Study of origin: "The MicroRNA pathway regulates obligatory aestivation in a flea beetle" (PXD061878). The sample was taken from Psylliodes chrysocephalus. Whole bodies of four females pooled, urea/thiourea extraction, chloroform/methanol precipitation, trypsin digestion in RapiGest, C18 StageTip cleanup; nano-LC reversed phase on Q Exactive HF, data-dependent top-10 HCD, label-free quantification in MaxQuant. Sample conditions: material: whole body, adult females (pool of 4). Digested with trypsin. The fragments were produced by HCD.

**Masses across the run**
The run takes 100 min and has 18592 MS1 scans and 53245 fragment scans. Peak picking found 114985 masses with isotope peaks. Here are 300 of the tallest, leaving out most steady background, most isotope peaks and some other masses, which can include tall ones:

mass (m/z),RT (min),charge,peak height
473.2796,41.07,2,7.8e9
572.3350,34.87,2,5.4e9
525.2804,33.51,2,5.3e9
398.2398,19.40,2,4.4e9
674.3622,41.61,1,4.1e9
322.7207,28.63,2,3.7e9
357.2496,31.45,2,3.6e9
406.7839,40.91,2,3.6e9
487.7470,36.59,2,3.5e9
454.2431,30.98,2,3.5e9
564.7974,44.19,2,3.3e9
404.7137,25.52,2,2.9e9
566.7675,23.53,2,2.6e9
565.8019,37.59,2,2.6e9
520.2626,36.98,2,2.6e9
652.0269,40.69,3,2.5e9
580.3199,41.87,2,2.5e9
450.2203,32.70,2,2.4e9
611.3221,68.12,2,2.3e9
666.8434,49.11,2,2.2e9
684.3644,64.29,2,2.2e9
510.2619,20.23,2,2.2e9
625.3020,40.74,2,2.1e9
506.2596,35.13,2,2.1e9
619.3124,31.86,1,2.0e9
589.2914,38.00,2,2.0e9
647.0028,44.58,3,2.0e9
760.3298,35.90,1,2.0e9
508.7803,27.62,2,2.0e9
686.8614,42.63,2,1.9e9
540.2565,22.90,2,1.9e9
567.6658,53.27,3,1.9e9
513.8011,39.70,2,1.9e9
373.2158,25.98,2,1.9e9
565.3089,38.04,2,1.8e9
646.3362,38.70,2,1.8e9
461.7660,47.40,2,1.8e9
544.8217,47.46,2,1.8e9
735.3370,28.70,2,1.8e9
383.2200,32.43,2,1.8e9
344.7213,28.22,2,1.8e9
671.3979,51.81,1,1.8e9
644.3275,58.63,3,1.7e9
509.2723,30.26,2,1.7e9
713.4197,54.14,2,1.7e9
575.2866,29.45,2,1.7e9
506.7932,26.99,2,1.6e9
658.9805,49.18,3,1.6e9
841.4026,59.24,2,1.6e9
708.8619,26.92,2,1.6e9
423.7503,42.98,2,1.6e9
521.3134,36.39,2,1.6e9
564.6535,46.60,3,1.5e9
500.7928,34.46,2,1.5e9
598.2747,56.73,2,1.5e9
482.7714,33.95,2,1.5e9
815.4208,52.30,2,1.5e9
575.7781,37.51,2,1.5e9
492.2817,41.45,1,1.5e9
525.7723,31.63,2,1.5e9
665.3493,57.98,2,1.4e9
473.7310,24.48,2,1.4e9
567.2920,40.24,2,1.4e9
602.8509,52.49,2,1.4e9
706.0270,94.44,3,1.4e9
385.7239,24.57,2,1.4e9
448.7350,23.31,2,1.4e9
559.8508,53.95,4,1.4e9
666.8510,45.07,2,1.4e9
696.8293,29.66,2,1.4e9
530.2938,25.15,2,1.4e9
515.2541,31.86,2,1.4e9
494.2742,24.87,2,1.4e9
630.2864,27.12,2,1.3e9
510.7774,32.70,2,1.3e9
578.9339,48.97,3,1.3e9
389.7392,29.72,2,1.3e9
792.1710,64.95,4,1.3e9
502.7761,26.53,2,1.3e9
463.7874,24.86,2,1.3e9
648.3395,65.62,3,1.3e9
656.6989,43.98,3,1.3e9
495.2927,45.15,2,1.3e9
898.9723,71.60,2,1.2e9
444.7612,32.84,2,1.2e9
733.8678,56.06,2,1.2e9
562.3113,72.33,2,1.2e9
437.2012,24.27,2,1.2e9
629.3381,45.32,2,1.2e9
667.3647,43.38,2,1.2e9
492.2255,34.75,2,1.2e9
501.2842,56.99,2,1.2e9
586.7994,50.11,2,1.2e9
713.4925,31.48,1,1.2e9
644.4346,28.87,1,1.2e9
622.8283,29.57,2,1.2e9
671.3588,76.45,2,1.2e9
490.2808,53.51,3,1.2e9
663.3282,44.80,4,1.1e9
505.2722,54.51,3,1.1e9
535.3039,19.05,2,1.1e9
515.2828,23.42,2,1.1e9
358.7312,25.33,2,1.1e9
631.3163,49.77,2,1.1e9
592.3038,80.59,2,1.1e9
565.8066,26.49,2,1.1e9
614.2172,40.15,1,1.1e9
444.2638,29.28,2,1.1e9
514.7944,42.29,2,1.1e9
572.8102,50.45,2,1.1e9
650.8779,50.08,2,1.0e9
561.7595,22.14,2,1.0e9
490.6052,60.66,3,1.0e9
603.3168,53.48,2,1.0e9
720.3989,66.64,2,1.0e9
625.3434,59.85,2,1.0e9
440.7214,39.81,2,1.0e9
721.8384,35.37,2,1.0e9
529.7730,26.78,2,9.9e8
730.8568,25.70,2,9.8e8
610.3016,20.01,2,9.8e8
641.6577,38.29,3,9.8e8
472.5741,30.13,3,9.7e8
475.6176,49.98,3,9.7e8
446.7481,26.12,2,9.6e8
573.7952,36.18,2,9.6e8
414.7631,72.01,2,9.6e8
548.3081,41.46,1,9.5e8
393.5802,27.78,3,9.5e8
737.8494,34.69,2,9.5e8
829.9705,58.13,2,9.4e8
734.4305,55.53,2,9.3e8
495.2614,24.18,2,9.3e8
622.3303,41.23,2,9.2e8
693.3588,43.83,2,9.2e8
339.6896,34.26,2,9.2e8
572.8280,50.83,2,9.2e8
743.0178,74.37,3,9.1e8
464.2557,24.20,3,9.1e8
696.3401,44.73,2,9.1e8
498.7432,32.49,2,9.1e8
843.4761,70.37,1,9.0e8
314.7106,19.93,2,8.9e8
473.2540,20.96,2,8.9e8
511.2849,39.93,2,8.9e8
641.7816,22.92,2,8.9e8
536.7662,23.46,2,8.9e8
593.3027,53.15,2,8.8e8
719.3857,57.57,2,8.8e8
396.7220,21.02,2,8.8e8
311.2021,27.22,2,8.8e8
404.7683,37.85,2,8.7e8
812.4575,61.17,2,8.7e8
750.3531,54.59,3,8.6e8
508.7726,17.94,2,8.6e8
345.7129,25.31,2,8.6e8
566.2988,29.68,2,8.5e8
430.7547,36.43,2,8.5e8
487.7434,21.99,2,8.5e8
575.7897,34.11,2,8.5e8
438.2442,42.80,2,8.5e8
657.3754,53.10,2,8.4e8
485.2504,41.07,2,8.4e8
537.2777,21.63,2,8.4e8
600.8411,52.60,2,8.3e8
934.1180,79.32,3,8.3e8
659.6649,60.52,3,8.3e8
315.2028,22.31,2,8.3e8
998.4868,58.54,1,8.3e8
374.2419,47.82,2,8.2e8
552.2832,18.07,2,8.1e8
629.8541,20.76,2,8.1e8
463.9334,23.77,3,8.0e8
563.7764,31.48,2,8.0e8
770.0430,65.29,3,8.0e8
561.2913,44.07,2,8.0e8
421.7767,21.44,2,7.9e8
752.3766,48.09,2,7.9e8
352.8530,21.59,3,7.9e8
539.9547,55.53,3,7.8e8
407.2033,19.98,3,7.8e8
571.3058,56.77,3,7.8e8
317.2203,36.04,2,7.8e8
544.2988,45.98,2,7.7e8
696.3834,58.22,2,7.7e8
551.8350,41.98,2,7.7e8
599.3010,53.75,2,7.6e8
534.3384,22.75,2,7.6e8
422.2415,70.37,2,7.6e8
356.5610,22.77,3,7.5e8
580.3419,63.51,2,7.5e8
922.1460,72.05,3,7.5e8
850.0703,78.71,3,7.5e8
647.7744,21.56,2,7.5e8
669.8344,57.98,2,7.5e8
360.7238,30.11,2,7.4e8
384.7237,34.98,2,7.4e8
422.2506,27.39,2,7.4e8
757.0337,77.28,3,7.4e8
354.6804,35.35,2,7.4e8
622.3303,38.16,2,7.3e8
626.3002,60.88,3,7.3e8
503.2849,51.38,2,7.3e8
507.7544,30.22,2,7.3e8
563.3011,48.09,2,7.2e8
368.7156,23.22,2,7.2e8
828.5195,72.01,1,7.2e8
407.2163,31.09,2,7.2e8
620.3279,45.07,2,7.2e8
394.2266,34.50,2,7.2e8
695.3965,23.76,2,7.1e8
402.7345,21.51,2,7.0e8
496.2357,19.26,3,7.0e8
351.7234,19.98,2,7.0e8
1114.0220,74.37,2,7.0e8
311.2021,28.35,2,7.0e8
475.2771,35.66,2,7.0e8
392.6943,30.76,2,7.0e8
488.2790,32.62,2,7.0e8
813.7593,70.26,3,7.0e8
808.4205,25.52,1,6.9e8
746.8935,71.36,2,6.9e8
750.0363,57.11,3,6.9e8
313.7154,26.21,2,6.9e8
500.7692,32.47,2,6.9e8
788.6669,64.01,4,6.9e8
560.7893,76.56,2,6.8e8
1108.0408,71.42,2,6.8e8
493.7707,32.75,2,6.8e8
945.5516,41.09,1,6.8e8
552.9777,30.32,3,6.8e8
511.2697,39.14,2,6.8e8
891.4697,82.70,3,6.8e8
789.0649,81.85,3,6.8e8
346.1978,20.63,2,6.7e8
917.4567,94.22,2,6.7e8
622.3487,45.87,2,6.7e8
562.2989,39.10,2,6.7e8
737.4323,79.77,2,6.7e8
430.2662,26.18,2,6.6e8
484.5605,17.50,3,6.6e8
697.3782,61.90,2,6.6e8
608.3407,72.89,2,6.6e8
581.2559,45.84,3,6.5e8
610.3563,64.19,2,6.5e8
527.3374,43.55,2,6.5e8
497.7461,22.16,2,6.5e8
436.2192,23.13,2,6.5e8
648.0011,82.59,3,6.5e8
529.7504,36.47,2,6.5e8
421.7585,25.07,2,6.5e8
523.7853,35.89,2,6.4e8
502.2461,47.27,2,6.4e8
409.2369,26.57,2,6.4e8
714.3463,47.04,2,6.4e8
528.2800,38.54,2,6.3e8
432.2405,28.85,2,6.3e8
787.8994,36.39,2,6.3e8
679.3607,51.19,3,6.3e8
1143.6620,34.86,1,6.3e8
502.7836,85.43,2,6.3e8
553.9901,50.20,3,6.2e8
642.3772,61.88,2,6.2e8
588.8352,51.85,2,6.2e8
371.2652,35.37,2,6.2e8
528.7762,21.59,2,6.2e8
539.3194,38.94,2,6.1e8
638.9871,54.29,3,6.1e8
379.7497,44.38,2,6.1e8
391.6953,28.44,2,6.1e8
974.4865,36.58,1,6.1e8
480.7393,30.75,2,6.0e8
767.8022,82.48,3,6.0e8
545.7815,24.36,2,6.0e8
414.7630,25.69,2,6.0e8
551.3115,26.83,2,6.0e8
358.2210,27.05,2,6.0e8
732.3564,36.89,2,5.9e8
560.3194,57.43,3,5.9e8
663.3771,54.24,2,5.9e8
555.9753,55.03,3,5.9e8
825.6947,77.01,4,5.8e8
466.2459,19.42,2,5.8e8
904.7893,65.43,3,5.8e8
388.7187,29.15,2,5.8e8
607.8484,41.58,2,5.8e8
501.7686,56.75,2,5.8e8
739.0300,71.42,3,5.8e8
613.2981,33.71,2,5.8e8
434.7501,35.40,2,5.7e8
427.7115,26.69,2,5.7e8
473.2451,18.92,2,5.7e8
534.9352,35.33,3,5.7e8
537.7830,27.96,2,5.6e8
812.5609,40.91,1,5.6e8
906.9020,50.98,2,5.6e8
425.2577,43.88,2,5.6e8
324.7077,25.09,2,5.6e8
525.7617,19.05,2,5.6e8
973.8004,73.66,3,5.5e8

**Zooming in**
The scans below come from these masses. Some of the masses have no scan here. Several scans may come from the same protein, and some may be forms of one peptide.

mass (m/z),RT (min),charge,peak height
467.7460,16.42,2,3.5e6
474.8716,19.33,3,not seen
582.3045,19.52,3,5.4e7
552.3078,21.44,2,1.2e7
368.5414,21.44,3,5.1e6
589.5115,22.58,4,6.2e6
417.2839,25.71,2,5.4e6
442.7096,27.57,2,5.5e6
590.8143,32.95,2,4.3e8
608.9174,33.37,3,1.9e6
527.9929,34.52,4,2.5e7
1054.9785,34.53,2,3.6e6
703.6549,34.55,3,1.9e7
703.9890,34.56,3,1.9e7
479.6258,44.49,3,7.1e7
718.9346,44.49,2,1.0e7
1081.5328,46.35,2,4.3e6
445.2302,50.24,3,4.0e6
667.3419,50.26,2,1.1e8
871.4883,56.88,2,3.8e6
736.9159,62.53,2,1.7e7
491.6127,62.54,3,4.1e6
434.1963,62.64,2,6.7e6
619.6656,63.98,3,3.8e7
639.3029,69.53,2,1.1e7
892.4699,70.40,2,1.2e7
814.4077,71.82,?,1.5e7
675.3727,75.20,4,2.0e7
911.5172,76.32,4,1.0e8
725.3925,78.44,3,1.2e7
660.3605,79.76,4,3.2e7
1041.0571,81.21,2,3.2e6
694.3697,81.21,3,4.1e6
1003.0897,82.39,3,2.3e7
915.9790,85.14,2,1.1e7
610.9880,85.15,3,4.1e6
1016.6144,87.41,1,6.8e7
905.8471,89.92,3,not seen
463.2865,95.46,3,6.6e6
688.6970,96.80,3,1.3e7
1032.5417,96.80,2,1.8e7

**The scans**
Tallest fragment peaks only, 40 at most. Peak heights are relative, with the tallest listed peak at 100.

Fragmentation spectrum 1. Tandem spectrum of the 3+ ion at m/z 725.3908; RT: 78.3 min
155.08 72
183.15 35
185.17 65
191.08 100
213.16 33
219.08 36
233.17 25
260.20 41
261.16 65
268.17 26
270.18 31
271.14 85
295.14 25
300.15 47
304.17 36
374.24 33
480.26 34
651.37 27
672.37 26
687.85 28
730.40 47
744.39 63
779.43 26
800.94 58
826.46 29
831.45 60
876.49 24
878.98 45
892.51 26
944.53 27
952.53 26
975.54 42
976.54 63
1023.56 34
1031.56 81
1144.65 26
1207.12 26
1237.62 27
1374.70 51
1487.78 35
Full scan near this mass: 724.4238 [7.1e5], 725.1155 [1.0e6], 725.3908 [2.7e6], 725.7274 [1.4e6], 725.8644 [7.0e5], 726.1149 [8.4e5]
Peptide call: AAQFGVILDDISLTHLTFGR
Estimated probability: 99%
Peak labels:
271.14 b3
1031.56 y9
744.39 y13(2+)
831.45 y7
800.94 y14(2+)
1374.70 y12
730.40 y6
878.98 y16(2+)
304.17 internal-FGV
1487.78 y13
480.26 y4
270.18 internal-GVI
687.85 y12(2+)
944.53 y8
1144.65 y10
952.53 y17(2+)

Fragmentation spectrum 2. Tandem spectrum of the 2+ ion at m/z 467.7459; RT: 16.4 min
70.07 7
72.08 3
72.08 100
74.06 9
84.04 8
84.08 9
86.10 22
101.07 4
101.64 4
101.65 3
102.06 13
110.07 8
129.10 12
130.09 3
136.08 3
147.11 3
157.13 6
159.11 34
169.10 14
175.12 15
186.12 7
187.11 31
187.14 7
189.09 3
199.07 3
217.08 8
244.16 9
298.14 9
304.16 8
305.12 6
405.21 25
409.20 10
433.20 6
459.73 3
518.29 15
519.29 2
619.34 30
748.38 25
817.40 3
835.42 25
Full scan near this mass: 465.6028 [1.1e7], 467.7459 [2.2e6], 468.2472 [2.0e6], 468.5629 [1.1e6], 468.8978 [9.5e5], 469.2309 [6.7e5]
Peptide call: VSETLTER
Estimated probability: 99%
Peak labels:
72.08 Imm-V
159.11 a2
187.11 b2
619.34 y5
405.21 y3
835.42 y7
748.38 y6
86.10 Imm-L/I
175.12 y1
518.29 y4
169.10 b2-H2O
102.06 Imm-E
409.20 y7-H2O(2+)
74.06 Imm-T
298.14 b3-H2O
304.16 y2
217.08 internal-SE
84.04 Imm-E-H2O
189.09 internal-SE-CO
817.40 y7-H2O
199.07 internal-SE-H2O

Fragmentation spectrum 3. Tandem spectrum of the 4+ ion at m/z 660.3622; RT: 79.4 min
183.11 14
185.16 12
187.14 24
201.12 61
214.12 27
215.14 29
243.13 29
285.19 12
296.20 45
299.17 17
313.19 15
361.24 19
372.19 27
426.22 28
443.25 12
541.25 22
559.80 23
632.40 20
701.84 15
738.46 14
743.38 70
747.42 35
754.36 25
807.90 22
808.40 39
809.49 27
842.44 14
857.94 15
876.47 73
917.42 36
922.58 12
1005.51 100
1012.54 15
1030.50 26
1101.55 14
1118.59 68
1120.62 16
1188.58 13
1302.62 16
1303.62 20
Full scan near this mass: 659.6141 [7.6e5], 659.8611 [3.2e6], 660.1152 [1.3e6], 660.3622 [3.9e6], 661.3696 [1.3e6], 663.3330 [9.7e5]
Peptide call: IGQVGLGIALVGGVVN[Deamidated]SALYNVDGGHR selected as M+2
Estimated probability: 90%
Peak labels:
808.40 y16(2+)
917.42 y8
426.22 y4
809.49 b9
214.12 internal-VGG
1030.50 y9
754.36 y7
541.25 y5
1303.62 y12
299.17 b3
313.19 internal-VGGV
701.84 y13(2+)
857.94 y17(2+)
1101.55 y10
738.46 b8
1188.58 y11
922.58 b10

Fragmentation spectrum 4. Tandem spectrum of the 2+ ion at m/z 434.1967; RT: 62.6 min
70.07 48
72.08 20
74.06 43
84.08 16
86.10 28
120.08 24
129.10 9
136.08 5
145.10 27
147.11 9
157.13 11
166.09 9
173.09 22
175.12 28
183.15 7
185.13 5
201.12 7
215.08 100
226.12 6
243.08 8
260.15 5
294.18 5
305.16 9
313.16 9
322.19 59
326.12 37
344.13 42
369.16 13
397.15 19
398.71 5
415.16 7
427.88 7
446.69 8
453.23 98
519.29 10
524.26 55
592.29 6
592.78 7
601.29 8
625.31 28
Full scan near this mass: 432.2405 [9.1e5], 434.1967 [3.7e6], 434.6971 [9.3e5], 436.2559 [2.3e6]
Peptide call: C[Pyro-carbamidomethyl]VTAMFR
Estimated probability: 75%
Peak labels:
215.08 a2
453.23 y3
322.19 y2
524.26 y4
74.06 Imm-T
344.13 b3
326.12 b3-H2O
625.31 y5
175.12 y1
145.10 internal-TA-CO
120.08 Imm-F
173.09 internal-TA
72.08 Imm-V
397.15 b4-H2O
313.16 y5(2+)
305.16 y2-NH3
243.08 b2
415.16 b4
201.12 internal-VT

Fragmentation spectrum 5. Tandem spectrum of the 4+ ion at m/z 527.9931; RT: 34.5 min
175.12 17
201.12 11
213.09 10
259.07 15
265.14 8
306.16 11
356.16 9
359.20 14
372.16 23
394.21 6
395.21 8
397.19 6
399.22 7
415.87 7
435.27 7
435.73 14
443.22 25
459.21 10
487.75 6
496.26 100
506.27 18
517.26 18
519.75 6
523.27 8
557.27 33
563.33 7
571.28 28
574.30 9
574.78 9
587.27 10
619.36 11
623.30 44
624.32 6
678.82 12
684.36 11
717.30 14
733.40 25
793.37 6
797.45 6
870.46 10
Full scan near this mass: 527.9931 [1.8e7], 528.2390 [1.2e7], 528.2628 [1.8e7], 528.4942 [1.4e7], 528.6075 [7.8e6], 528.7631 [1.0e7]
Peptide call: EGKPYC[Carbamidomethyl]EPDYHNLFSPR
Estimated probability: 99%
Peak labels:
623.30 y10(2+)
557.27 b5-H2O
733.40 y6
506.27 y4
517.26 y8(2+)
175.12 y1
435.73 y7(2+)
359.20 y3
717.30 b6-H2O
678.82 y11-H2O(2+)
619.36 y5
870.46 y7
213.09 internal-PD
574.78 y9(2+)
415.87 y10(3+)
394.21 b4-H2O

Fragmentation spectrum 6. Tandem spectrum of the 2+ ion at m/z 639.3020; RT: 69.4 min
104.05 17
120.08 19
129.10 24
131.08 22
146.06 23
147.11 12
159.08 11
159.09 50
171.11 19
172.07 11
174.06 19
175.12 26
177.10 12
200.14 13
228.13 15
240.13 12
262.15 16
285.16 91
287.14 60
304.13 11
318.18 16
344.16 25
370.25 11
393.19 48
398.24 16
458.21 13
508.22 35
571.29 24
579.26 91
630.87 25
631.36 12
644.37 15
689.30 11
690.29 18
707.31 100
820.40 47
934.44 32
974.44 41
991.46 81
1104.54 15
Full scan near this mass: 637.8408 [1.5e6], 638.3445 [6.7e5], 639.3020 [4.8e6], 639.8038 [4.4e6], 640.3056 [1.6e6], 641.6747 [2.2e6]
Peptide call: [Acetyl]-MLGNLQADMSR
Estimated probability: 99%
Peak labels:
707.31 y6
285.16 internal-LGN
579.26 y5
991.46 y9
287.14 b2
393.19 y3
820.40 y7
974.44 y9-NH3
508.22 y4
934.44 y8
175.12 y1
344.16 b3
571.29 b5
146.06 a1
171.11 internal-LG
174.06 b1
690.29 y6-NH3
104.05 Imm-M
398.24 internal-LGNL
262.15 y2
1104.54 y10
228.13 internal-NL
200.14 internal-NL-CO
458.21 b4
689.30 y6-H2O
172.07 internal-GN

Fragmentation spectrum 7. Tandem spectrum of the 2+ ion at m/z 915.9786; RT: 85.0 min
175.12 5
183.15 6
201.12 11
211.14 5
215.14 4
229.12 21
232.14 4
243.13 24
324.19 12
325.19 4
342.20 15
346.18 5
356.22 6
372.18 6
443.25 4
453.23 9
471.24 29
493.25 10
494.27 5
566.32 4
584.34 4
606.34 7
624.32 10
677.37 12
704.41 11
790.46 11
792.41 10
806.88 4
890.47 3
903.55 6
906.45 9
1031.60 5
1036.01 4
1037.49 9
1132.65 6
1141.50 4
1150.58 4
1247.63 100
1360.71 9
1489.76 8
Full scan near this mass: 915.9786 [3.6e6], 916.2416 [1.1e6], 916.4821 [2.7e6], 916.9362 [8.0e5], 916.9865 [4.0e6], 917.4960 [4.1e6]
Peptide call: EVIELPLMNPELFMR
Estimated probability: 99%
Peak labels:
1247.63 y10
471.24 b4
243.13 internal-IE
229.12 b2
342.20 b3
324.19 b3-H2O
201.12 a2
792.41 y6
624.32 y10(2+)
906.45 y7
1360.71 y11
453.23 y3
1037.49 y8
1489.76 y12
356.22 internal-IEL
183.15 internal-LP-CO
175.12 y1
211.14 internal-LP
443.25 a4
1150.58 y9
566.32 y4
215.14 internal-IE-CO
584.34 b5

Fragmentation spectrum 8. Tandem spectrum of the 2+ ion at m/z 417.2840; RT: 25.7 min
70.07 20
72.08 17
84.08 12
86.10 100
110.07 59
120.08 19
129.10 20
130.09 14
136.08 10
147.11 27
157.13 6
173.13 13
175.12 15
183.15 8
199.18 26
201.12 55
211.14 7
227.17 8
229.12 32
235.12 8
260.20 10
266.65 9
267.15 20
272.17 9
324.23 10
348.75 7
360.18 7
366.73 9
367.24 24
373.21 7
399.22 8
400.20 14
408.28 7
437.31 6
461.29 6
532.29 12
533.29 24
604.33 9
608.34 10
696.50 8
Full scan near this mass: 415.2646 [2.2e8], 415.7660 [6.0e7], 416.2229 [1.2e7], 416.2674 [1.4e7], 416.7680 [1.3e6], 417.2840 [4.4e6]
Peptide call: HPILILK
Estimated probability: 98%
Peak labels:
86.10 Imm-L/I
110.07 Imm-H
147.11 y1
70.07 Imm-P
129.10 y1-H2O
130.09 y1-NH3
84.08 Imm-K-NH3
324.23 internal-PIL
260.20 y2
696.50 y6
235.12 b2
348.75 y6(2+)
408.28 p-H2O(2+)
461.29 b4
437.31 internal-PILI

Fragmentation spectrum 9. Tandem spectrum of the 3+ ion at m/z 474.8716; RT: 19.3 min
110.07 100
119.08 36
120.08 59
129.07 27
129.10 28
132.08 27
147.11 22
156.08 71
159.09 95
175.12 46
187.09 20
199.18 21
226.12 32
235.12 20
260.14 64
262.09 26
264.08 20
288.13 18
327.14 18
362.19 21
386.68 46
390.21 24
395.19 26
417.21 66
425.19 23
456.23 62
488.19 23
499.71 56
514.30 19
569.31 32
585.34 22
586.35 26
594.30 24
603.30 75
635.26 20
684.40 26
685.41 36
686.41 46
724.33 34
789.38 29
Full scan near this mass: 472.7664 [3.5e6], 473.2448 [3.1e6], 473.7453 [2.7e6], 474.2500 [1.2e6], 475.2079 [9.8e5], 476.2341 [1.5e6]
Peptide call: TWHPEHFTC[Carbamidomethyl]AH
Estimated probability: 99%
Peak labels:
110.07 Imm-H
159.09 Imm-W
156.08 y1
260.14 a2
120.08 Imm-F
499.71 y8(2+)
425.19 b3
488.19 y4
635.26 y5
288.13 b2

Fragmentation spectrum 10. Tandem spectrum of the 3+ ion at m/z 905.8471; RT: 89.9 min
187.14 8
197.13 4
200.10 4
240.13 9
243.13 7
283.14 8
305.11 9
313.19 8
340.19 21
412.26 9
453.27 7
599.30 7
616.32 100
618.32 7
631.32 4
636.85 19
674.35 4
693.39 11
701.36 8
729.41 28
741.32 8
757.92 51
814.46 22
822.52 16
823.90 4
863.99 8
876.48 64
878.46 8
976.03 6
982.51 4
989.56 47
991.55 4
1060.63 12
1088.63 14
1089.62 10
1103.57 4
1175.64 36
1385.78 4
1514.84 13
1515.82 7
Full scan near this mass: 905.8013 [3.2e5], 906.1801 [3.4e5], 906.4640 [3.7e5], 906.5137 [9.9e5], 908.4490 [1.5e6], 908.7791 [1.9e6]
Peptide call: AQLVIIAHDVDPIELVLFLPALC[Carbamidomethyl]R
Estimated probability: 99%
Peak labels:
616.32 y5
876.48 y7
757.92 b14(2+)
989.56 y8
1175.64 b11
729.41 y6
814.46 b15(2+)
340.19 internal-PIE
636.85 b12(2+)
1088.63 y9
693.39 b13(2+)
412.26 b4
863.99 b16(2+)
313.19 b3
243.13 internal-IE
599.30 y5-NH3
1385.78 b13
200.10 b2

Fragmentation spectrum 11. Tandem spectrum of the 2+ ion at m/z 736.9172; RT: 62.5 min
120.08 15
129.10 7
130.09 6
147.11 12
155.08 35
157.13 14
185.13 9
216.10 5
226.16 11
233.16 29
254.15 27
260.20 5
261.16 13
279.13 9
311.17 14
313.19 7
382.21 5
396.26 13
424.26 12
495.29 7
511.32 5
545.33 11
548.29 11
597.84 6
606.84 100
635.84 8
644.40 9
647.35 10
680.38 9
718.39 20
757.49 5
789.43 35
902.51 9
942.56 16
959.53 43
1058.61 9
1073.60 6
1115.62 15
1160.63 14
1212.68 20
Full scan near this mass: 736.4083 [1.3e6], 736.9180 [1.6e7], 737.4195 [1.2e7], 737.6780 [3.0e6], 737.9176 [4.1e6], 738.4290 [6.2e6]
Peptide call: ALQSMGQIVGEVLK
Estimated probability: 90%
Peak labels:
942.56 y9
1160.63 y11
157.13 a2
147.11 y1
545.33 y5
185.13 b2
644.40 y6
635.84 y12-H2O(2+)
129.10 y1-H2O
313.19 b3
130.09 y1-NH3
1073.60 y10
260.20 y2
382.21 b4-H2O
757.49 y7

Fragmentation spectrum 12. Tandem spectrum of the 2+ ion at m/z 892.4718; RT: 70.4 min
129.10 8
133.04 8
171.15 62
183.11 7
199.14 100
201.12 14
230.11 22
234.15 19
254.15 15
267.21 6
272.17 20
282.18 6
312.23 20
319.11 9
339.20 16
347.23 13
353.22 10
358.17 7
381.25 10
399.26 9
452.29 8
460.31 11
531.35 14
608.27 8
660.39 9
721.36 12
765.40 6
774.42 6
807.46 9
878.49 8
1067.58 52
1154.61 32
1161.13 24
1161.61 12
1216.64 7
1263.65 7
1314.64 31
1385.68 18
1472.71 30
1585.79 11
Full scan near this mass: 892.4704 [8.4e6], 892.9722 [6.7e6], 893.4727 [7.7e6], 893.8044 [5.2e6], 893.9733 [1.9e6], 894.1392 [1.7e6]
Peptide call: VVLSAC[Carbamidomethyl]SPYFEALLSK
Estimated probability: 99%
Peak labels:
199.14 b2
171.15 a2
1067.58 y9
1154.61 y10
1314.64 y11
1472.71 y13
312.23 b3
234.15 y2
1385.68 y12
201.12 internal-LS
531.35 y5
347.23 y3
721.36 internal-PYFEAL
1585.79 y14
460.31 y4
381.25 b4-H2O
399.26 b4
807.46 y7
660.39 y6
319.11 internal-SAC[Carbamidomethyl]
452.29 b5-H2O
133.04 Imm-C(cam)
129.10 y1-H2O
183.11 internal-LS-H2O

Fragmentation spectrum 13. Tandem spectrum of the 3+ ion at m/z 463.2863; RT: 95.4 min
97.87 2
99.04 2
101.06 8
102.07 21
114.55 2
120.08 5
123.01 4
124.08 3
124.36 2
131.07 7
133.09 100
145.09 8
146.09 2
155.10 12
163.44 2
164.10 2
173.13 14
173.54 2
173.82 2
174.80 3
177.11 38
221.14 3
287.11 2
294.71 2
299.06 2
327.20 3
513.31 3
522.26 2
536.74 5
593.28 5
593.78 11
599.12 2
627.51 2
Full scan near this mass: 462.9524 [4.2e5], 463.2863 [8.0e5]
Peptide call: unassigned

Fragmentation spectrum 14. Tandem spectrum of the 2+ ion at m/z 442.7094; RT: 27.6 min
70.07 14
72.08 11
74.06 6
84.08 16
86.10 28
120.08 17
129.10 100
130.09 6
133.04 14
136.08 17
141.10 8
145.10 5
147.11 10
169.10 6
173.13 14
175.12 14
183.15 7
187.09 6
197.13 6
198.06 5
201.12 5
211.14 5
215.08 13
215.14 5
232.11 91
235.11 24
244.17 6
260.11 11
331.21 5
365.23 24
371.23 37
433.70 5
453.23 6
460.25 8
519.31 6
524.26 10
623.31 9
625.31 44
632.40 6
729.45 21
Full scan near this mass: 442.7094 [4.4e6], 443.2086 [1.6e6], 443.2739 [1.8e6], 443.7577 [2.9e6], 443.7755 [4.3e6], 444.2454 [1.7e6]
Peptide call: C[Carbamidomethyl]VTAMFR
Estimated probability: 98%
Peak labels:
232.11 a2
625.31 y5
120.08 Imm-F
133.04 a1
175.12 y1
260.11 b2
72.08 Imm-V
524.26 y4
453.23 y3
74.06 Imm-T

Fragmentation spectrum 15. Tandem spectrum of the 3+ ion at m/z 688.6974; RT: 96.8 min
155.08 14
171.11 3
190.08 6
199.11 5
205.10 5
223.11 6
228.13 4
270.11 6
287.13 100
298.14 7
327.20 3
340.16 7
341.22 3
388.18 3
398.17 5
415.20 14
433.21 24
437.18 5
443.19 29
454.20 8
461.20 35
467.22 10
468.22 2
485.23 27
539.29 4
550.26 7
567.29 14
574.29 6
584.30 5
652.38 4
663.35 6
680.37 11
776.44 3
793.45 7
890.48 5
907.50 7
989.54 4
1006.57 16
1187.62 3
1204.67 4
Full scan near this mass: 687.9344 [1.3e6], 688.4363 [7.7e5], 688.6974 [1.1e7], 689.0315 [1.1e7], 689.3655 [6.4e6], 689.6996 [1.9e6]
Peptide call: [Gln->pyro-Glu]-QVSYLPGGQNLLLNVPTPGN
Estimated probability: 90%
Peak labels:
287.13 y3
461.20 b4
443.19 b4-H2O
485.23 y5
433.21 a4
567.29 internal-PGGQNL
155.08 internal-PG
467.22 y5-H2O
454.20 internal-PGGQN
340.16 internal-PGGQ
298.14 b3
190.08 y2
574.29 b5
270.11 y3-NH3
584.30 y6
199.11 internal-PT
228.13 internal-NL
171.11 internal-PT-CO
327.20 internal-LNV
341.22 internal-NLL
388.18 y4

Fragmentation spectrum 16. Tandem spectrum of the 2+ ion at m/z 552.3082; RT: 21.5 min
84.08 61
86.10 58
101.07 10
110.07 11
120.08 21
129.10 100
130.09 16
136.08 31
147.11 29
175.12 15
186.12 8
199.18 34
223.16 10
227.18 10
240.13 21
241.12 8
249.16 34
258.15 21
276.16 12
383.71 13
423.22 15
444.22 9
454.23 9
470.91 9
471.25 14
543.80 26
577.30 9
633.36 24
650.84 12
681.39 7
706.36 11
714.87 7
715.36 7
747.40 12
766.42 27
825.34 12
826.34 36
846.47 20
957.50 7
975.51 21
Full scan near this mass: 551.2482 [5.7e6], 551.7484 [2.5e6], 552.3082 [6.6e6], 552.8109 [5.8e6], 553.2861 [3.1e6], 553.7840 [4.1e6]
Peptide call: KEVNPLFEK
Estimated probability: 99%
Peak labels:
129.10 y1-H2O
84.08 Imm-K-NH3
86.10 Imm-L/I
147.11 y1
543.80 p-NH3(2+)
633.36 y5
120.08 Imm-F
975.51 y8
240.13 b2-H2O
258.15 b2
846.47 y7
130.09 y1-NH3
423.22 y3
276.16 y2
747.40 y6
454.23 b4-NH3
241.12 b2-NH3
957.50 b8
681.39 b6

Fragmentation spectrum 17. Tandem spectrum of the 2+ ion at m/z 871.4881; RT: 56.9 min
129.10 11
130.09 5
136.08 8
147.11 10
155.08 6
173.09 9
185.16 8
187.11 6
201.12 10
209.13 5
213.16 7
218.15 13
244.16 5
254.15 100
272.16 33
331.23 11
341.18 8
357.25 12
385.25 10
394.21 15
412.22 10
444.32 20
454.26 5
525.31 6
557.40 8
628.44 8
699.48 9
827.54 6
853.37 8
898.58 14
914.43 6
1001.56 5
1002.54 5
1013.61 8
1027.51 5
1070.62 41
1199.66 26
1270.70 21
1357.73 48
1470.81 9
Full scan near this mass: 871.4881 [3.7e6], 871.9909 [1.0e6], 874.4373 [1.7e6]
Peptide call: ATVISAEGDAQAAILLAK
Estimated probability: 99%
Peak labels:
254.15 b3-H2O
1357.73 y14
1070.62 y11
272.16 b3
1199.66 y12
1270.70 y13
444.32 y4
898.58 y9
218.15 y2
357.25 a4
331.23 y3
129.10 y1-H2O
201.12 y2-NH3
385.25 b4
147.11 y1
1470.81 y15
699.48 y7
173.09 b2
557.40 y5
185.16 internal-VI-CO
628.44 y6
1013.61 y10
213.16 internal-VI
827.54 y8
525.31 b6-H2O
155.08 b2-H2O
130.09 y1-NH3
454.26 b5-H2O
244.16 a3

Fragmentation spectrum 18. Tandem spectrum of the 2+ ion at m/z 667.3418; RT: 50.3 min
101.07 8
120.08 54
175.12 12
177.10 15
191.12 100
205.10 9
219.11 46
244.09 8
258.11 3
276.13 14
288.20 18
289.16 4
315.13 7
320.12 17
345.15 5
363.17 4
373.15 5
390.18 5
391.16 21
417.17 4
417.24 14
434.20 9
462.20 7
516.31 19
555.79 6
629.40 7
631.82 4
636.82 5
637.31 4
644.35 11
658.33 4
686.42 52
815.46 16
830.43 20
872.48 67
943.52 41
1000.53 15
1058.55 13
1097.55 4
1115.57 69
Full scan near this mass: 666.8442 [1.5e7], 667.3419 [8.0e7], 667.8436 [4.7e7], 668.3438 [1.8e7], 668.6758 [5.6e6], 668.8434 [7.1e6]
Peptide call: AFGDAGEGLVELR
Estimated probability: 99%
Peak labels:
191.12 a2
1115.57 y11
872.48 y8
120.08 Imm-F
686.42 y6
219.11 b2
943.52 y9
391.16 b4
516.31 y4
288.20 y2
320.12 internal-FGD
815.46 y7
177.10 internal-FG-CO
276.13 b3
1058.55 y10
175.12 y1
434.20 a5
205.10 internal-FG
244.09 internal-GDA
315.13 internal-AGEG
462.20 b5
629.40 y5
373.15 b4-H2O
658.33 p-H2O(2+)
631.82 y12(2+)
363.17 a4
1097.55 y11-H2O
258.11 internal-AGE

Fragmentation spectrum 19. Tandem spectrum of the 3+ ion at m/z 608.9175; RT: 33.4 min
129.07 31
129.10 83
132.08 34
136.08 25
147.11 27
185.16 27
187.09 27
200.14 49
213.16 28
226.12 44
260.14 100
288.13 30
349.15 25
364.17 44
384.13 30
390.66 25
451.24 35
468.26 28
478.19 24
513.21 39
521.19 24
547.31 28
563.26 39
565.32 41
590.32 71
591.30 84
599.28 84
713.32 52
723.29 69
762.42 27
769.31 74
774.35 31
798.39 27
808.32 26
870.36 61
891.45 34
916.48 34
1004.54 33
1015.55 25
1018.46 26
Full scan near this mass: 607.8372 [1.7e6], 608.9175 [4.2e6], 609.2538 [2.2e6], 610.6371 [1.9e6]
Peptide call: TWHMDHFFC[Carbamidomethyl]AQC[Carbamidomethyl]GK
Estimated probability: 99%
Peak labels:
260.14 a2
129.10 y1-H2O
769.31 y12(2+)
723.29 y6
870.36 y7
364.17 y3
563.26 y5
513.21 y12(3+)
384.13 internal-HMD
288.13 b2
147.11 y1
808.32 b6
478.19 b7(2+)
521.19 internal-HMDH

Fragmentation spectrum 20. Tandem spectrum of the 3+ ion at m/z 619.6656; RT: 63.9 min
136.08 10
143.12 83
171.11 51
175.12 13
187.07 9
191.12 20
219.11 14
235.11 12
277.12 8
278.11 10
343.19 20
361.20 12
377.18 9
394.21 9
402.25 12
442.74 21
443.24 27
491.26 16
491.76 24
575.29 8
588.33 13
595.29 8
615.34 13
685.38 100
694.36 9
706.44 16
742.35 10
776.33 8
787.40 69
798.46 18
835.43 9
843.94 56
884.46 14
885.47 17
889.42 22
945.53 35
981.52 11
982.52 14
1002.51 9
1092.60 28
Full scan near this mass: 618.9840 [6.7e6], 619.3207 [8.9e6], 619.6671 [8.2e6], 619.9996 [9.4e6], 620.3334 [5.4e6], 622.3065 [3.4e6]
Peptide call: AVIGEGTHFFIPWVQR
Estimated probability: 99%
Peak labels:
685.38 y5
143.12 a2
787.40 y13(2+)
843.94 y14(2+)
171.11 b2
945.53 y7
1092.60 y8
343.19 y5(2+)
798.46 y6
884.46 y15-H2O(2+)
175.12 y1
615.34 y9(2+)
588.33 y4
402.25 y3
187.07 internal-GE
694.36 y11(2+)
835.43 y14-NH3(2+)

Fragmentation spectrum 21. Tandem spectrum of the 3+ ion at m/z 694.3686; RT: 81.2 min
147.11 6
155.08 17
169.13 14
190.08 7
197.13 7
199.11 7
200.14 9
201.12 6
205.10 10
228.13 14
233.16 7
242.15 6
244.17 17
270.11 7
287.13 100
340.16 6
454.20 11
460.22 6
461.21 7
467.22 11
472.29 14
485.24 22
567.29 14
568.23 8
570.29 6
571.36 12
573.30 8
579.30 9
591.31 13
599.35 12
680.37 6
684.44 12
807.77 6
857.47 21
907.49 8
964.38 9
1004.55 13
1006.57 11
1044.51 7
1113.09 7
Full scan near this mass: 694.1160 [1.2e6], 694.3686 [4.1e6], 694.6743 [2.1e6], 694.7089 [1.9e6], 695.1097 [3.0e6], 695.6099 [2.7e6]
Against scan 15, this peptide measures about 17.01 Da heavier. Shared peaks include that scan's y2, y3 and y5. Shifted by that mass: that scan's b5 to 591.31.
Peptide call: QVSYLPGGQNLLLNVPTPGN
Estimated probability: 90%
Peak labels:
287.13 y3
485.24 y5
155.08 internal-PG
567.29 internal-PGGQNL
169.13 internal-VP-CO
228.13 b2
591.31 b5
467.22 y5-H2O
454.20 internal-PGGQN
200.14 a2
907.49 y9-NH3
573.30 b5-H2O
270.11 y3-NH3
190.08 y2
461.21 b4-NH3
197.13 internal-VP
1044.51 b10
199.11 internal-PT
340.16 internal-PGGQ
460.22 b4-H2O

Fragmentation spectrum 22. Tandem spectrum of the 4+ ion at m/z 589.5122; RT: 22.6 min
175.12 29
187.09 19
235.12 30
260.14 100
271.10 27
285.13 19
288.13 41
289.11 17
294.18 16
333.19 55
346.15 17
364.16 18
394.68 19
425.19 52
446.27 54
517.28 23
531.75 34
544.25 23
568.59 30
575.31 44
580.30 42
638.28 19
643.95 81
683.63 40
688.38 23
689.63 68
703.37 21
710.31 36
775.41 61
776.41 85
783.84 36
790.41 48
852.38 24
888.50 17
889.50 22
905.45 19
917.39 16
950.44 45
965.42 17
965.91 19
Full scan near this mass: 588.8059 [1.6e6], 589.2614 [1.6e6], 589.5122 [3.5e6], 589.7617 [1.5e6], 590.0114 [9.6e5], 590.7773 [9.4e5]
Peptide call: TWHPEHFTC[Carbamidomethyl]AHC[Carbamidomethyl]SQELGTR selected as M+1
Estimated probability: 99%
Peak labels:
260.14 a2
643.95 y16(3+)
689.63 y17(3+)
333.19 y3
446.27 y4
425.19 b3
790.41 y7
950.44 y8
575.31 y5
288.13 b2
710.31 y12(2+)
783.84 y13(2+)
235.12 internal-HP
568.59 y14(3+)
175.12 y1
852.38 y14(2+)
544.25 y9(2+)
703.37 y6
285.13 internal-HF
394.68 b6(2+)
364.16 internal-HPE
346.15 internal-HPE-H2O
965.42 y16(2+)

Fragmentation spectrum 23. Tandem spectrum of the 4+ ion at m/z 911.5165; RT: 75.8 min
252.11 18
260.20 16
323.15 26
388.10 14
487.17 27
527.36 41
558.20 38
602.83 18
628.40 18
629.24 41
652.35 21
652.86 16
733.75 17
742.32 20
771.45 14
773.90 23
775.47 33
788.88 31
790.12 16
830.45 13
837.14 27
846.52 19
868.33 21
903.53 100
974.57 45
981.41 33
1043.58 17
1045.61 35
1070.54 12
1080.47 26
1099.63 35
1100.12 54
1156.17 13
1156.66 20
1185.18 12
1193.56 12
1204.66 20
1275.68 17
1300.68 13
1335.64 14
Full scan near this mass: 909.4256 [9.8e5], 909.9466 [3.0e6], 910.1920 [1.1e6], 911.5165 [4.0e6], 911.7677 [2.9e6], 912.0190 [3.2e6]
Peptide call: no reliable match
Seems to contain ions of: NHAPIKDFPAIVNEIKPSILIGASAAAGAFTPAVLK (4+, m/z 911.27): b2 252.11, y2 260.20, b3 323.15, y5 527.36, y6 628.40, y7 775.47, y9 903.53, y10 974.57, y11 1045.61, b11 1204.66

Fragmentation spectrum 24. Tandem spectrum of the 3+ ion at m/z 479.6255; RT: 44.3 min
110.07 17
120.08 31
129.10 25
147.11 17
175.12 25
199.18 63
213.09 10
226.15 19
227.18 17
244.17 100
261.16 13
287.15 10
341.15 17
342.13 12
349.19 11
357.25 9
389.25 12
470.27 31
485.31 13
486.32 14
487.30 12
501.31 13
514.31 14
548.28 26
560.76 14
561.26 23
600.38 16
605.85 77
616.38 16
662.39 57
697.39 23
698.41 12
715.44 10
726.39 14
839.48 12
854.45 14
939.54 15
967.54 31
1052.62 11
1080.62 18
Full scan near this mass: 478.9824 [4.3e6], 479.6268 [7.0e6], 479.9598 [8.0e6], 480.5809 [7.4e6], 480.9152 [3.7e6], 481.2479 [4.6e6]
Peptide call: ILFRPIPDQLPK
Estimated probability: 99%
Peak labels:
244.17 y2
605.85 y10(2+)
199.18 a2
662.39 y11(2+)
120.08 Imm-F
129.10 y1-H2O
697.39 y6
226.15 y2-H2O
1080.62 b9
341.15 internal-PDQ
227.18 b2
147.11 y1
514.31 internal-LFRP
261.16 internal-LF
485.31 y4
1052.62 a9
213.09 internal-PD
357.25 y3

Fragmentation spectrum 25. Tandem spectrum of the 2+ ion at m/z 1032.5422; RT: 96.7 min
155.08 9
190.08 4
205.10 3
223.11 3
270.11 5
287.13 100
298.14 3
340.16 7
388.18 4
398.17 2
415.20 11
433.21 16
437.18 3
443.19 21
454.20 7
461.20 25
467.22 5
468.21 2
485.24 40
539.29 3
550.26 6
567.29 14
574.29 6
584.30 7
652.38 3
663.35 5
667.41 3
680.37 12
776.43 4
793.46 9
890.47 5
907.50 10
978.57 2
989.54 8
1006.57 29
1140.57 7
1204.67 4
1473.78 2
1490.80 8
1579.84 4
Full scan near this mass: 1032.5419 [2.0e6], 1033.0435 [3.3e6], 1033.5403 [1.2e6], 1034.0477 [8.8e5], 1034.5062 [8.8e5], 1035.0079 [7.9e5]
Same neutral mass as scan 15, in a different charge state and at about the same time. The peaks in common include that scan's b3, b4, b5, y2, y3, y4, y5 and y6.
Peptide call: [Gln->pyro-Glu]-QVSYLPGGQNLLLNVPTPGN
Estimated probability: 90%
Peak labels:
287.13 y3
485.24 y5
461.20 b4
443.19 b4-H2O
433.21 a4
567.29 internal-PGGQNL
155.08 internal-PG
1490.80 y15
1140.57 b11
454.20 internal-PGGQN
340.16 internal-PGGQ
584.30 y6
574.29 b5
467.22 y5-H2O
270.11 y3-NH3
1579.84 b15
388.18 y4
190.08 y2
298.14 b3
468.21 y5-NH3

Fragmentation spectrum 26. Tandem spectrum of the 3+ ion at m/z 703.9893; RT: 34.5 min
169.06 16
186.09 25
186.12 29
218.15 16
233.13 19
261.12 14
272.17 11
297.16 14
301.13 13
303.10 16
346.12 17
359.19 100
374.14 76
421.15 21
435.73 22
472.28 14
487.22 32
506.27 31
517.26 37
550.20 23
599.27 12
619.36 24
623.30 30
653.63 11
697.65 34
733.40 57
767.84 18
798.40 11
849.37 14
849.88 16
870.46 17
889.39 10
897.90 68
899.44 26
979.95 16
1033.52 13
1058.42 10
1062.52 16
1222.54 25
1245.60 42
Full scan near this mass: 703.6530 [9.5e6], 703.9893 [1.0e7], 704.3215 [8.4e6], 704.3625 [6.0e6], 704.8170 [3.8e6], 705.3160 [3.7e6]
Peptide call: EGKPYC[Carbamidomethyl]EPDYHNLFSPR selected as M+1
Estimated probability: 99%
Peak labels:
897.90 y14(2+)
733.40 y6
1245.60 y10
517.26 y8(2+)
697.65 p-H2O(3+)
506.27 y4
623.30 y10(2+)
186.12 internal-GK
619.36 y5
550.20 internal-PYC[Carbamidomethyl]E
435.73 y7(2+)
421.15 internal-PYC[Carbamidomethyl]
233.13 internal-PY-CO
767.84 y12(2+)
870.46 y7
849.88 y13(2+) M+1
169.06 b2-H2O
297.16 b3-H2O
849.37 y13(2+)
261.12 internal-PY
301.13 internal-YH
1033.52 y8
272.17 y2
889.39 y14-NH3(2+)
1058.42 b9-H2O

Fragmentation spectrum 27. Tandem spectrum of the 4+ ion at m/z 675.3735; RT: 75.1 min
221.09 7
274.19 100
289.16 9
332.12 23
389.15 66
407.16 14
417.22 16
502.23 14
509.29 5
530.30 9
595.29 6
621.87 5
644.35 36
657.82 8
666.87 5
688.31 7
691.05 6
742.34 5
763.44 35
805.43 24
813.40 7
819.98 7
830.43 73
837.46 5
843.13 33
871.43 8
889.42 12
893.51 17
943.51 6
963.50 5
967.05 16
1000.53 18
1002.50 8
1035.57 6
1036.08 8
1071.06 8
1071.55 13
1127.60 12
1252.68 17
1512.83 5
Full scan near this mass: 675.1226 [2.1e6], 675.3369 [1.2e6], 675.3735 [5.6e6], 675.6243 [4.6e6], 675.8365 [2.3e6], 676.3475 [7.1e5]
Peptide call: AVIGEGTHFFIPWVQRPIIFDVR selected as M+1
Estimated probability: 90%
Peak labels:
274.19 y2
763.44 y12(2+)
843.13 y21(3+)
805.43 y20(3+)
893.51 y14(2+)
967.05 y15(2+)
1036.08 y16(2+) M+1
819.98 y13(2+)
1035.57 y16(2+)
509.29 y12(3+)
621.87 y10(2+)

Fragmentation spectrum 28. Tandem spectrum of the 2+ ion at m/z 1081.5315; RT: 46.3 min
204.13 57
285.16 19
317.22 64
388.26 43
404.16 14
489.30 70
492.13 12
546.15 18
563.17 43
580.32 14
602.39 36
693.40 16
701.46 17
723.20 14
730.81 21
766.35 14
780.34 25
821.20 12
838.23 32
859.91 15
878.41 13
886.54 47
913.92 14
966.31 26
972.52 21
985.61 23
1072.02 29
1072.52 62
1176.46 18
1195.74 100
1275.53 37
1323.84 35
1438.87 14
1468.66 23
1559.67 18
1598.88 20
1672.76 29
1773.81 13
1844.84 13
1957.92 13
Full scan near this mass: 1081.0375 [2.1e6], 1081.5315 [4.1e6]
Peptide call: GC[Carbamidomethyl]C[Carbamidomethyl]NAC[Carbamidomethyl]DKPIVGQVITALGK selected as M+1
Estimated probability: 99%
Peak labels:
1195.74 y12
489.30 y5
317.22 y3
1072.52 p-NH3(2+)
204.13 y2
886.54 y9
388.26 y4
563.17 b5
1275.53 b11
602.39 y6
1323.84 y13
838.23 b7
1072.02 p-H2O(2+)
1672.76 b15
966.31 b8
780.34 b14(2+)
985.61 y10
730.81 b13(2+)
972.52 y18(2+)
1598.88 y15
285.16 internal-VGQ
1176.46 b10
546.15 b5-NH3
1559.67 b14
701.46 y7
723.20 b6
913.92 b17-H2O(2+)
404.16 internal-C[Carbamidomethyl]DK
1438.87 y14
1844.84 b17
1957.92 b18
878.41 b16-H2O(2+)
1773.81 b16
821.20 b7-NH3
492.13 b4

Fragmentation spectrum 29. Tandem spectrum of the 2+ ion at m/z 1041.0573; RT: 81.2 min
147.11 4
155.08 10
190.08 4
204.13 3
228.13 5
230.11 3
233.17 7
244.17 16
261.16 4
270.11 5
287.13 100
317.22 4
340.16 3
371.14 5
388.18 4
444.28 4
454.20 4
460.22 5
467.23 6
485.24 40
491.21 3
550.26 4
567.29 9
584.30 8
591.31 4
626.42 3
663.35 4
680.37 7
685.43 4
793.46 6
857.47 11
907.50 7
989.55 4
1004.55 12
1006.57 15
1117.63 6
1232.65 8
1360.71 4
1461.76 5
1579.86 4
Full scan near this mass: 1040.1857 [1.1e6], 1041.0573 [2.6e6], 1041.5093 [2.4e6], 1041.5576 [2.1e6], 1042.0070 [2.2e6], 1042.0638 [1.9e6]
Same neutral mass as scan 21, at another charge and at about the same time. Recurring here: that scan's b2, b5, y2, y3 and y5.
Peptide call: QVSYLPGGQNLLLNVPTPGN
Estimated probability: 90%
Peak labels:
287.13 y3
485.24 y5
155.08 internal-PG
567.29 internal-PGGQNL
584.30 y6
467.23 y5-H2O
460.22 b4-H2O
270.11 y3-NH3
228.13 b2
388.18 y4
1579.86 b15-NH3
190.08 y2
591.31 b5
454.20 internal-PGGQN
340.16 internal-PGGQ

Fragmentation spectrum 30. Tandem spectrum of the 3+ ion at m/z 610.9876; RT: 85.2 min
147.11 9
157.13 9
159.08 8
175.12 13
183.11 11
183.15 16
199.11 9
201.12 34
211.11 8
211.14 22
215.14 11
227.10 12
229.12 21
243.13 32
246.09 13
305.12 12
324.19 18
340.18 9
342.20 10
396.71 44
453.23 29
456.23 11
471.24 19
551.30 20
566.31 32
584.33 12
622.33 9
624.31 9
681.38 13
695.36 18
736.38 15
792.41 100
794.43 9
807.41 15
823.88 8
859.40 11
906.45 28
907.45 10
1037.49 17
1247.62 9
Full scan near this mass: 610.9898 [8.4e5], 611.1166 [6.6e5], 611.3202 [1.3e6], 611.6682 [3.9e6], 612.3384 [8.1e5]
Same neutral mass as scan 7, at another charge and at about the same time. The peaks in common include that scan's y1, y3, y4, y6, y7, y8, y10 and y10(2+).
Peptide call: EVIELPLMNPELFMR
Estimated probability: 99%
Peak labels:
792.41 y6
396.71 y6(2+)
201.12 a2
243.13 internal-IE
566.31 y4
453.23 y3
906.45 y7
211.14 internal-LP
229.12 b2
471.24 b4
695.36 y5
324.19 b3-H2O
1037.49 y8
183.15 internal-LP-CO
736.38 y12-H2O(2+)
175.12 y1
246.09 internal-MN
681.38 b6
227.10 internal-PE
584.33 b5
456.23 internal-PLMN
215.14 internal-IE-CO
624.31 y10(2+)
340.18 internal-ELP
199.11 internal-PE-CO
1247.62 y10
211.11 b2-H2O

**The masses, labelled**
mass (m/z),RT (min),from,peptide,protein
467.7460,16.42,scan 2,VSETLTER,Prohibitin (A0A9P0CPU5)
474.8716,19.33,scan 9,TWHPEHFTC[Carbamidomethyl]AH,LIM zinc-binding domain-containing protein (A0A9P0GD05)
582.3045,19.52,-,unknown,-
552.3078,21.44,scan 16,KEVNPLFEK,60S ribosomal protein L7a (A0A9P0D8N5)
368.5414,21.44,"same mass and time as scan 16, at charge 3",KEVNPLFEK,60S ribosomal protein L7a (A0A9P0D8N5)
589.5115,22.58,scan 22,TWHPEHFTC[Carbamidomethyl]AHC[Carbamidomethyl]SQELGTR selected as M+1,LIM zinc-binding domain-containing protein (A0A9P0GD05)
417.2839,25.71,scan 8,HPILILK,BTB domain-containing protein (A0A9P0CPE1)
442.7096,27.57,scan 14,C[Carbamidomethyl]VTAMFR,LIM zinc-binding domain-containing protein (A0A9P0GD05)
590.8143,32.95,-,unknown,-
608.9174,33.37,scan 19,TWHMDHFFC[Carbamidomethyl]AQC[Carbamidomethyl]GK,LIM zinc-binding domain-containing protein (A0A9P0GD05)
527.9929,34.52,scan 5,EGKPYC[Carbamidomethyl]EPDYHNLFSPR,LIM zinc-binding domain-containing protein (A0A9P0GD05)
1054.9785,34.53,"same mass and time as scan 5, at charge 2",EGKPYC[Carbamidomethyl]EPDYHNLFSPR,LIM zinc-binding domain-containing protein (A0A9P0GD05)
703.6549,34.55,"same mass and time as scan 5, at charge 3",EGKPYC[Carbamidomethyl]EPDYHNLFSPR,LIM zinc-binding domain-containing protein (A0A9P0GD05)
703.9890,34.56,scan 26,EGKPYC[Carbamidomethyl]EPDYHNLFSPR selected as M+1,LIM zinc-binding domain-containing protein (A0A9P0GD05)
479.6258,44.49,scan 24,ILFRPIPDQLPK,Prohibitin (A0A9P0CPU5)
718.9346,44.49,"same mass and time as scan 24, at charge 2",ILFRPIPDQLPK,Prohibitin (A0A9P0CPU5)
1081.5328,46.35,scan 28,GC[Carbamidomethyl]C[Carbamidomethyl]NAC[Carbamidomethyl]DKPIVGQVITALGK selected as M+1,LIM zinc-binding domain-containing protein (A0A9P0GD05)
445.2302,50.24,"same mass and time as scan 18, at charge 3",AFGDAGEGLVELR,Prohibitin (A0A9P0CPU5)
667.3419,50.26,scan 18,AFGDAGEGLVELR,Prohibitin (A0A9P0CPU5)
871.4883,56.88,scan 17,ATVISAEGDAQAAILLAK,Prohibitin (A0A9P0CPU5)
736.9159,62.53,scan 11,ALQSMGQIVGEVLK,AAA+ ATPase domain-containing protein (A0A9P0GLE8)
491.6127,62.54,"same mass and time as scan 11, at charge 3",ALQSMGQIVGEVLK,AAA+ ATPase domain-containing protein (A0A9P0GLE8)
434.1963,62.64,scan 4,C[Pyro-carbamidomethyl]VTAMFR (uncertain),"LIM zinc-binding domain-containing protein (A0A9P0GD05), if the peptide is right"
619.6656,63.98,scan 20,AVIGEGTHFFIPWVQR,Prohibitin (A0A9P0CPU5)
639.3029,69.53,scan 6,[Acetyl]-MLGNLQADMSR,LIM zinc-binding domain-containing protein (A0A9P0GD05)
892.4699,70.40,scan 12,VVLSAC[Carbamidomethyl]SPYFEALLSK,BTB domain-containing protein (A0A9P0CPE1)
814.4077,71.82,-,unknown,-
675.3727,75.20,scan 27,AVIGEGTHFFIPWVQRPIIFDVR selected as M+1,Prohibitin (A0A9P0CPU5)
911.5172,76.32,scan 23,unknown,-
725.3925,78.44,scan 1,AAQFGVILDDISLTHLTFGR,Prohibitin (A0A9P0CPU5)
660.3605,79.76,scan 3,IGQVGLGIALVGGVVN[Deamidated]SALYNVDGGHR selected as M+2,Prohibitin (A0A9P0CPU5)
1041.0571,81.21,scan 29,QVSYLPGGQNLLLNVPTPGN,Prohibitin (A0A9P0CPU5)
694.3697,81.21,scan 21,QVSYLPGGQNLLLNVPTPGN,Prohibitin (A0A9P0CPU5)
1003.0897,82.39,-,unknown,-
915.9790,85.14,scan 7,EVIELPLMNPELFMR,AAA+ ATPase domain-containing protein (A0A9P0GLE8)
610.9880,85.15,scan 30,EVIELPLMNPELFMR,AAA+ ATPase domain-containing protein (A0A9P0GLE8)
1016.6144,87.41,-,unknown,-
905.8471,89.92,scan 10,AQLVIIAHDVDPIELVLFLPALC[Carbamidomethyl]R,60S ribosomal protein L7a (A0A9P0D8N5)
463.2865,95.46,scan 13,unknown,-
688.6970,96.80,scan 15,[Gln->pyro-Glu]-QVSYLPGGQNLLLNVPTPGN,Prohibitin (A0A9P0CPU5)
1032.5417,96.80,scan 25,[Gln->pyro-Glu]-QVSYLPGGQNLLLNVPTPGN,Prohibitin (A0A9P0CPU5)

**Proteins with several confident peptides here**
- Scans 1, 2, 3, 15, 17, 18, 20, 21, 24, 25, 27 and 29: 9 peptides of Prohibitin (PSYICH_LOCUS6938, A0A9P0CPU5). These scans cover residues 10-36, 49-71, 95-106, 151-178, 210-240 and 257-276 of its 276 residues.
- Scans 5, 6, 9, 14, 19, 22, 26 and 28: 7 peptides of LIM zinc-binding domain-containing protein (PSYICH_LOCUS10856, A0A9P0GD05). These scans cover residues 1-11, 20-58, 64-80, 99-112 and 210-216 of its 255 residues. Scan 4 may belong here too.
- Scans 7, 11 and 30: 2 peptides of AAA+ ATPase domain-containing protein (PSYICH_LOCUS13174, A0A9P0GLE8). These scans cover residues 52-65 and 150-164 of its 392 residues.
- Scans 8 and 12: 2 peptides of BTB domain-containing protein (PSYICH_LOCUS7263, A0A9P0CPE1). These scans cover residues 48-63 and 68-74 of its 478 residues.
- Scans 10 and 16: 2 peptides of 60S ribosomal protein L7a (PSYICH_LOCUS13198, A0A9P0D8N5). These scans cover residues 28-36 and 154-177 of its 268 residues.